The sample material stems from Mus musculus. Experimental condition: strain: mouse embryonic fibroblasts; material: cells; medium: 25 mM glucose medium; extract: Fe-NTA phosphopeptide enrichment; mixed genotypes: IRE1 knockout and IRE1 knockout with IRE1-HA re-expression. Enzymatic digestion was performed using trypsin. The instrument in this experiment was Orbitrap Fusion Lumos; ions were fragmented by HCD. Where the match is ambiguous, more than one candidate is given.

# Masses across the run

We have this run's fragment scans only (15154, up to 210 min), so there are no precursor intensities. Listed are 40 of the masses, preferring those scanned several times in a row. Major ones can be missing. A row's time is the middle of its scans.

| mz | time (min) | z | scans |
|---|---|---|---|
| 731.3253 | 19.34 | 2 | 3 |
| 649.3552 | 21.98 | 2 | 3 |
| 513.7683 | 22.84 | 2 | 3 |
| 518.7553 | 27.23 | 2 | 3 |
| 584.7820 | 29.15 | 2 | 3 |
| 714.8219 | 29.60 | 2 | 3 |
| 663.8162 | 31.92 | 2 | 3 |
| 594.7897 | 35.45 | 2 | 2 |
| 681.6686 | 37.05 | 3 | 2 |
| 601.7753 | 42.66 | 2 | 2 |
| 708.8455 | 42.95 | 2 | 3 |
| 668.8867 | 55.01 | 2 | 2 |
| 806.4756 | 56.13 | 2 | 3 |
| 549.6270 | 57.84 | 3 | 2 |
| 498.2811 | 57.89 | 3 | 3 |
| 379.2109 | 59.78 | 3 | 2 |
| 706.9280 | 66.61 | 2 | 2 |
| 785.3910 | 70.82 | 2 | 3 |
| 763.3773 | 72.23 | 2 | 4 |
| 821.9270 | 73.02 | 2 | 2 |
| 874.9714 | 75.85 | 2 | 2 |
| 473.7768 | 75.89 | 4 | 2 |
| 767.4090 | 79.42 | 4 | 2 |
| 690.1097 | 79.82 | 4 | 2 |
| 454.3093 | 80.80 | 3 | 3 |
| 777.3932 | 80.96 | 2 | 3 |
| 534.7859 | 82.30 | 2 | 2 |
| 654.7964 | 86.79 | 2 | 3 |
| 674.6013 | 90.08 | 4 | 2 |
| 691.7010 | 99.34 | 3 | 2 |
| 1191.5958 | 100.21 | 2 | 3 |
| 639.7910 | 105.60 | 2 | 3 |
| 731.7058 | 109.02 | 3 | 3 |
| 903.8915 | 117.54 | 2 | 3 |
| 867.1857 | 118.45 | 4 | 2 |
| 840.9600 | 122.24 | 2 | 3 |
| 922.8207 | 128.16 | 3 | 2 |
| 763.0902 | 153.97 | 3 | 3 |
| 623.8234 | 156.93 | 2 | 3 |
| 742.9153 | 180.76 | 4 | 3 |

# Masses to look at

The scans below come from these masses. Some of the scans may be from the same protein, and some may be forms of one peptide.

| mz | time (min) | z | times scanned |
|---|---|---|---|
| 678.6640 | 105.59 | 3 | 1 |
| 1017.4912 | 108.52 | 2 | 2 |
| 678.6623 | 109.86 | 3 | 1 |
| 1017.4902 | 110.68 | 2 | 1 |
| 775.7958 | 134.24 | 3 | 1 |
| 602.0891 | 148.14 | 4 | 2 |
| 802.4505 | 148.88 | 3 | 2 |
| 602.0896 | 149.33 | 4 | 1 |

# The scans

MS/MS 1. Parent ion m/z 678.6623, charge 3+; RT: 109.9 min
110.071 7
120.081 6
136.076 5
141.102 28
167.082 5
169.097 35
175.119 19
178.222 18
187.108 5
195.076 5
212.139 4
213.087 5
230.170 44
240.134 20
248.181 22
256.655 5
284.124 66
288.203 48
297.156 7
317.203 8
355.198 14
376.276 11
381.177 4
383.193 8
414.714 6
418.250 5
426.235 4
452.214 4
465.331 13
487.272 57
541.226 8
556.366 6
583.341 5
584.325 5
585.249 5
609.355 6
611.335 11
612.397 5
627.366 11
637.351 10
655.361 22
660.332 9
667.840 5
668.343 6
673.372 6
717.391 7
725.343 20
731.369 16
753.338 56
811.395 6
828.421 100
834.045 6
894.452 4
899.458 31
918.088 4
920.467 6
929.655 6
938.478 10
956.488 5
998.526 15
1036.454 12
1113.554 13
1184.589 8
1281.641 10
Ranked matches:
- (+229.16)-STS(+79.97)PAPADVAPAQEDLR | 98%
Identified fragments:
int. PA-CO: 141.102
int. PA: 169.097
y1: 175.119
intact tag: 230.170
int. APA: 240.134
int. PAD: 284.124
y2: 288.203
int. PAQ: 297.156
b1: 317.203
int. PADV: 383.193
y7++: 414.714
b2: 418.250
int. PAPAD: 452.214
b3-H3PO4: 487.272
int. PAQED: 541.226
b4-H3PO4: 584.325
b3: 585.249
b5-H3PO4: 655.361
y5: 660.332
y13-H2O++: 667.840
y13-H2O++ 13C: 668.343
a5: 725.343
y6: 731.369
b5: 753.338
y7-NH3: 811.395
y7: 828.421
y8: 899.458
b8-H3PO4: 938.478
y9: 998.526
b8: 1036.454
y10: 1113.554
y11: 1184.589
y12: 1281.641

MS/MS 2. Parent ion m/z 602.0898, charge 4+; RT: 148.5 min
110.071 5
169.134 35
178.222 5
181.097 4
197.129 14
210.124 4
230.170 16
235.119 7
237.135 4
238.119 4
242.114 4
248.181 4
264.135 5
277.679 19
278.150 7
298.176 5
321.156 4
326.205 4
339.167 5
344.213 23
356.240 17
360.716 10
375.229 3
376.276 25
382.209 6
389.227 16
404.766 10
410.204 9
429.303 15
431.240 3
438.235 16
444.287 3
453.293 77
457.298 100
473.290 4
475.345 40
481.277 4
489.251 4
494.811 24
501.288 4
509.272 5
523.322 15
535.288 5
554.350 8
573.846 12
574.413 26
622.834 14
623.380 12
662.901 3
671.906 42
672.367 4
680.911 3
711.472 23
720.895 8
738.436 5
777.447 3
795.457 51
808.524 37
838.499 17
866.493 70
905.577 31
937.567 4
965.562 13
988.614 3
Ranked matches:
- (+229.16)-NLPPSGAVPVTGT(+79.97)PPHVVK(+229.16) | 99%
Identified fragments:
imm H: 110.071
int. VP-CO: 169.134
int. VP: 197.129
intact tag: 230.170
int. PH: 235.119
int. HV: 237.135
int. PSG: 242.114
int. PVT: 298.176
int. PPSG: 339.167
b1: 344.213
y4++: 356.240
y1: 376.276
y5++: 404.766
int. PPSGA: 410.204
a2: 429.303
int. PPHV: 431.240
y6++: 453.293
b2: 457.298
y2: 475.345
y7-H3PO4++: 494.811
int. PPSGAV: 509.272
y8-H3PO4++: 523.322
y7-NH3++: 535.288
b3: 554.350
y9-H3PO4++: 573.846
y3: 574.413
y9++: 622.834
y10-H3PO4++: 623.380
y11-H3PO4++: 671.906
y10++: 672.367
y4: 711.472
y11++: 720.895
b5: 738.436
b6-H2O: 777.447
b6: 795.457
y5: 808.524
a7: 838.499
b7: 866.493
y6: 905.577
a8: 937.567
b8: 965.562
y7-H3PO4: 988.614

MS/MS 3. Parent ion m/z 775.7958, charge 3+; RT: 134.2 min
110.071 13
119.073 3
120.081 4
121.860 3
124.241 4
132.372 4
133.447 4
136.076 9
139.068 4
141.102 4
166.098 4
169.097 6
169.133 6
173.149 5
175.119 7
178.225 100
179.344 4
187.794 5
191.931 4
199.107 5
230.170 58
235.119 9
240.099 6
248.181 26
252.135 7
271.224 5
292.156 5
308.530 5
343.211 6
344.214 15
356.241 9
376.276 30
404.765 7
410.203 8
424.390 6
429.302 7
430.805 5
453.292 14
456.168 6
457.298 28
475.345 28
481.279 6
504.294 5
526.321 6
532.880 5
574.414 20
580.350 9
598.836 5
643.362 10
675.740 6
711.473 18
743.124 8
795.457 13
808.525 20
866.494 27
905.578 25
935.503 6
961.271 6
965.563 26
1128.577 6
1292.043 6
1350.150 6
Compared with scan 2, the neutral mass is about 79.96 Da lighter. Shared peaks include scan 2's y2, y3, y4, y4++, y5, y5++, y6 and y6++.
Ranked matches:
- (+229.16)-NLPPSGAVPVTGTPPHVVK(+229.16) | 99%
Identified fragments:
imm H: 110.071
int. TP: 199.107
intact tag: 230.170
int. PH: 235.119
b1: 344.214
y4++: 356.241
y1: 376.276
y5++: 404.765
int. PPSGA: 410.203
a2: 429.302
y6++: 453.292
b2: 457.298
y2: 475.345
y3: 574.414
y4: 711.473
b6: 795.457
y5: 808.525
b7: 866.494
y6: 905.578
b8: 965.563

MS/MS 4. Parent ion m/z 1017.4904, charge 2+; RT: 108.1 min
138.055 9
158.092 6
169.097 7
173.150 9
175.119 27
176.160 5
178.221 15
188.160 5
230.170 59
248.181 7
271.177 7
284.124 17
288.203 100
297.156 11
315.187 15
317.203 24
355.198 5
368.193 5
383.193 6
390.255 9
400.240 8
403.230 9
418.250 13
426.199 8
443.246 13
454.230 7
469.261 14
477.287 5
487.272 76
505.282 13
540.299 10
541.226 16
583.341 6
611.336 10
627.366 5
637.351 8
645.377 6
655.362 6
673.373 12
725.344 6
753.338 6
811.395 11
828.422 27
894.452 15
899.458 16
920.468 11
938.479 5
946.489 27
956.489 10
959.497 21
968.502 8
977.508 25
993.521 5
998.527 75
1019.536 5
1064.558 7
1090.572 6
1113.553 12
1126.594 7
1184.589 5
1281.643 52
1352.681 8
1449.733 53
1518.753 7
Same neutral mass as scan 1, in a different charge state, but 2 min earlier. Shared peaks include that scan's y1, y2, y7, y8, y9, y10, y11 and y12.
Ranked matches:
- (+229.16)-STS(+79.97)PAPADVAPAQEDLR | 99%
Identified fragments:
y1-NH3: 158.092
int. PA: 169.097
y1: 175.119
intact tag: 230.170
y2-NH3: 271.177
int. PAD: 284.124
y2: 288.203
int. PAQ: 297.156
b1: 317.203
int. APAQ: 368.193
int. PADV: 383.193
a2: 390.255
b2-H2O: 400.240
y3: 403.230
b2: 418.250
int. PAQE: 426.199
int. PADVA: 454.230
b3-H3PO4: 487.272
int. PAQED: 541.226
b5-H3PO4: 655.362
a5: 725.344
b5: 753.338
y7-NH3: 811.395
y7: 828.422
y8: 899.458
b8-H3PO4: 938.479
p-H3PO4++: 968.502
y9: 998.527
y10: 1113.553
y11: 1184.589
y12: 1281.643
y13: 1352.681
y14: 1449.733
y15-H3PO4: 1518.753

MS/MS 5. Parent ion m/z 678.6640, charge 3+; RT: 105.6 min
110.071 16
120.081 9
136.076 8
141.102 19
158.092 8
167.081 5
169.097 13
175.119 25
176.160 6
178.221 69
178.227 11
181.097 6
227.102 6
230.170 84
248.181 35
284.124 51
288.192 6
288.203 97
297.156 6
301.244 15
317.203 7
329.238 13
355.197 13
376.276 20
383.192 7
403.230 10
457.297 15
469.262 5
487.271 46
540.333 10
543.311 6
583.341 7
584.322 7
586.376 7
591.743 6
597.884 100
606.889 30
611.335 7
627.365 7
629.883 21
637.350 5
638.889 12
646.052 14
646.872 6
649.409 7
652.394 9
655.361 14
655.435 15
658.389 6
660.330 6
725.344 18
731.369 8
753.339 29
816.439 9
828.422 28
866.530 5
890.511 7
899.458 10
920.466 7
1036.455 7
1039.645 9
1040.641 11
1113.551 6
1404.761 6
Same neutral mass as scan 4, in a different charge state, but 3 min earlier. The peaks in common include scan 4's b1, b5, y1, y2, y3, y7, y8 and y10.
Ranked matches:
- (+229.16)-STS(+79.97)PAPADVAPAQEDLR | 80%
- (+229.16)-ST(+79.97)SPAPADVAPAQEDLR | 15%
The site of the modification is ambiguous.
Identified fragments, taking the likeliest candidate:
y1-NH3: 158.092
y1: 175.119
intact tag: 230.170
int. PAD: 284.124
y2: 288.203
int. PAQ: 297.156
b1: 317.203
int. PADV: 383.192
y3: 403.230
b3-H3PO4: 487.271
b4-H3PO4: 584.322
b5-H3PO4: 655.361
y5: 660.330
a5: 725.344
y6: 731.369
b5: 753.339
y7: 828.422
y8: 899.458
b8: 1036.455
y10: 1113.551

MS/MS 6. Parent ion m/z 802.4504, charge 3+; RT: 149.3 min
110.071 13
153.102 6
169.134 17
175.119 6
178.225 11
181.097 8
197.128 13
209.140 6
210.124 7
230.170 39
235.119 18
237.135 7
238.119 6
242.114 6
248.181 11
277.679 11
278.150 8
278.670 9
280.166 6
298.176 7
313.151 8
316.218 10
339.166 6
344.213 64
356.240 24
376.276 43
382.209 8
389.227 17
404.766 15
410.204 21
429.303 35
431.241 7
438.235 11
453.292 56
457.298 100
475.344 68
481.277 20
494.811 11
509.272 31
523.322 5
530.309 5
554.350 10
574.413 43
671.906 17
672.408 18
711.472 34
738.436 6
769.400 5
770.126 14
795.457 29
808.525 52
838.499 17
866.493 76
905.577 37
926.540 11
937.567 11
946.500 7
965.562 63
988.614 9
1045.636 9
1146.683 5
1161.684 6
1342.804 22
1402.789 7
Same neutral mass as scan 2, in a different charge state. Shared peaks include scan 2's y2, y3, y4, y4++, y5, y5++, y6 and y6++.
Ranked matches:
- (+229.16)-NLPPSGAVPVTGT(+79.97)PPHVVK(+229.16) | 99%
Identified fragments:
imm H: 110.071
int. VP-CO: 169.134
int. VP: 197.128
int. HV-CO: 209.140
intact tag: 230.170
int. PH: 235.119
int. HV: 237.135
int. PSG: 242.114
int. PVT-H2O: 280.166
int. PVT: 298.176
int. PSGA: 313.151
a1: 316.218
int. PPSG: 339.166
b1: 344.213
y4++: 356.240
y1: 376.276
y5++: 404.766
int. PPSGA: 410.204
a2: 429.303
int. PPHV: 431.241
y6++: 453.292
b2: 457.298
y2: 475.344
y7-H3PO4++: 494.811
int. PPSGAV: 509.272
y8-H3PO4++: 523.322
int. PPHVV: 530.309
b3: 554.350
y3: 574.413
y11-H3PO4++: 671.906
y11-H3PO4++ 13C: 672.408
y4: 711.472
b5: 738.436
b6: 795.457
y5: 808.525
a7: 838.499
b7: 866.493
y6: 905.577
a8: 937.567
b8: 965.562
y7-H3PO4: 988.614
y8-H3PO4: 1045.636
y9-H3PO4: 1146.683
b10: 1161.684
y11-H3PO4: 1342.804
b13-H3PO4: 1402.789

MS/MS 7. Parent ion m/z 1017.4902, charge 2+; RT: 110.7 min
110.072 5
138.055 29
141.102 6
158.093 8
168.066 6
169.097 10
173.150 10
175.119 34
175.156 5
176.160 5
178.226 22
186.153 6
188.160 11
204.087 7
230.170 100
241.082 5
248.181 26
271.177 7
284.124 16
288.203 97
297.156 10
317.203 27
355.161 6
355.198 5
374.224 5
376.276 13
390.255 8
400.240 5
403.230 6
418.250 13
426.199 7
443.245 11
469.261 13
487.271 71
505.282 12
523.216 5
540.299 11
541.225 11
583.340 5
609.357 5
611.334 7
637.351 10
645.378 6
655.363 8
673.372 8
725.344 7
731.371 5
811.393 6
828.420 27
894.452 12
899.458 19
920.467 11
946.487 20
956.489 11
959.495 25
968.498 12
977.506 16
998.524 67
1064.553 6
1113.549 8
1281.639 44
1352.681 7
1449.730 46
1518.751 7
The same precursor as scan 4, but 3 min later. Recurring here: that scan's y3, y7, y8, y9, y10, y12, y13 and y14.
Ranked matches:
- (+229.16)-STS(+79.97)PAPADVAPAQEDLR | 99%
Identified fragments:
int. PA-CO: 141.102
y1-NH3: 158.093
int. PA: 169.097
y1: 175.119
intact tag: 230.170
y2-NH3: 271.177
int. PAD: 284.124
y2: 288.203
int. PAQ: 297.156
b1: 317.203
int. APAD: 355.161
a2: 390.255
b2-H2O: 400.240
y3: 403.230
b2: 418.250
int. PAQE: 426.199
b3-H3PO4: 487.271
int. PAQED: 541.225
b5-H3PO4: 655.363
y6: 731.371
y7-NH3: 811.393
y7: 828.420
y8: 899.458
p-H3PO4++: 968.498
y9: 998.524
y10: 1113.549
y12: 1281.639
y13: 1352.681
y14: 1449.730
y15-H3PO4: 1518.751

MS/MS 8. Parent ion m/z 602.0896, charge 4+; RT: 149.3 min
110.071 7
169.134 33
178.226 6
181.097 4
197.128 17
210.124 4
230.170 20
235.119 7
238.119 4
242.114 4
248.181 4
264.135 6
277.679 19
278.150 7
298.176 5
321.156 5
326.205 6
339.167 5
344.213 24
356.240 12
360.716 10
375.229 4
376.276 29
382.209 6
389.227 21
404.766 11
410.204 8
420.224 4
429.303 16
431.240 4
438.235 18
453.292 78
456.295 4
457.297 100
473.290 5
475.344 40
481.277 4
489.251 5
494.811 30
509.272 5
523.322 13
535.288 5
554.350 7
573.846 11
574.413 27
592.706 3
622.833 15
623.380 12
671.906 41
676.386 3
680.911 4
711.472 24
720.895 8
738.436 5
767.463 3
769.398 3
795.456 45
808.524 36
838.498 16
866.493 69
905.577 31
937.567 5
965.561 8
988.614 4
The same neutral mass as scan 6, in a different charge state and at about the same time. Recurring here: that scan's y2, y3, y4, y4++, y5, y5++, y6 and y6++.
Ranked matches:
- (+229.16)-NLPPSGAVPVTGT(+79.97)PPHVVK(+229.16) | 99%
Identified fragments:
imm H: 110.071
int. VP-CO: 169.134
int. VP: 197.128
intact tag: 230.170
int. PH: 235.119
int. PSG: 242.114
int. PVT: 298.176
int. PPSG: 339.167
b1: 344.213
y4++: 356.240
y1: 376.276
y5++: 404.766
int. PPSGA: 410.204
a2: 429.303
int. PPHV: 431.240
y6++: 453.292
b2: 457.297
y2: 475.344
y7-H3PO4++: 494.811
int. PPSGAV: 509.272
y8-H3PO4++: 523.322
y7-NH3++: 535.288
b3: 554.350
y9-H3PO4++: 573.846
y3: 574.413
y9++: 622.833
y10-H3PO4++: 623.380
y11-H3PO4++: 671.906
y4: 711.472
y11++: 720.895
b5: 738.436
a6: 767.463
b6: 795.456
y5: 808.524
a7: 838.498
b7: 866.493
y6: 905.577
a8: 937.567
b8: 965.561
y7-H3PO4: 988.614

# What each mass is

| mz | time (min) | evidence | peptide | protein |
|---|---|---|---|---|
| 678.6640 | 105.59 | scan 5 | (+229.16)-STS(+79.97)PAPADVAPAQEDLR (site uncertain) | G3bp1 |
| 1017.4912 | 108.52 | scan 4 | (+229.16)-STS(+79.97)PAPADVAPAQEDLR | G3bp1 |
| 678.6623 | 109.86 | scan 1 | (+229.16)-STS(+79.97)PAPADVAPAQEDLR | G3bp1 |
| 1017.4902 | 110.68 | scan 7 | (+229.16)-STS(+79.97)PAPADVAPAQEDLR | G3bp1 |
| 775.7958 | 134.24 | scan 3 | (+229.16)-NLPPSGAVPVTGTPPHVVK(+229.16) | G3bp1 |
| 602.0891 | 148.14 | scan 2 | (+229.16)-NLPPSGAVPVTGT(+79.97)PPHVVK(+229.16) | G3bp1 |
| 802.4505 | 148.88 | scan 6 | (+229.16)-NLPPSGAVPVTGT(+79.97)PPHVVK(+229.16) | G3bp1 |
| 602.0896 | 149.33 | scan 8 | (+229.16)-NLPPSGAVPVTGT(+79.97)PPHVVK(+229.16) | G3bp1 |

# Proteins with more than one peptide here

- Scans 1, 2, 3, 4, 5, 6, 7 and 8: 2 peptides of Ras GTPase-activating protein-binding protein 1 (G3bp1, P97855). These scans cover residues 229-245 and 256-274 of its 465 residues.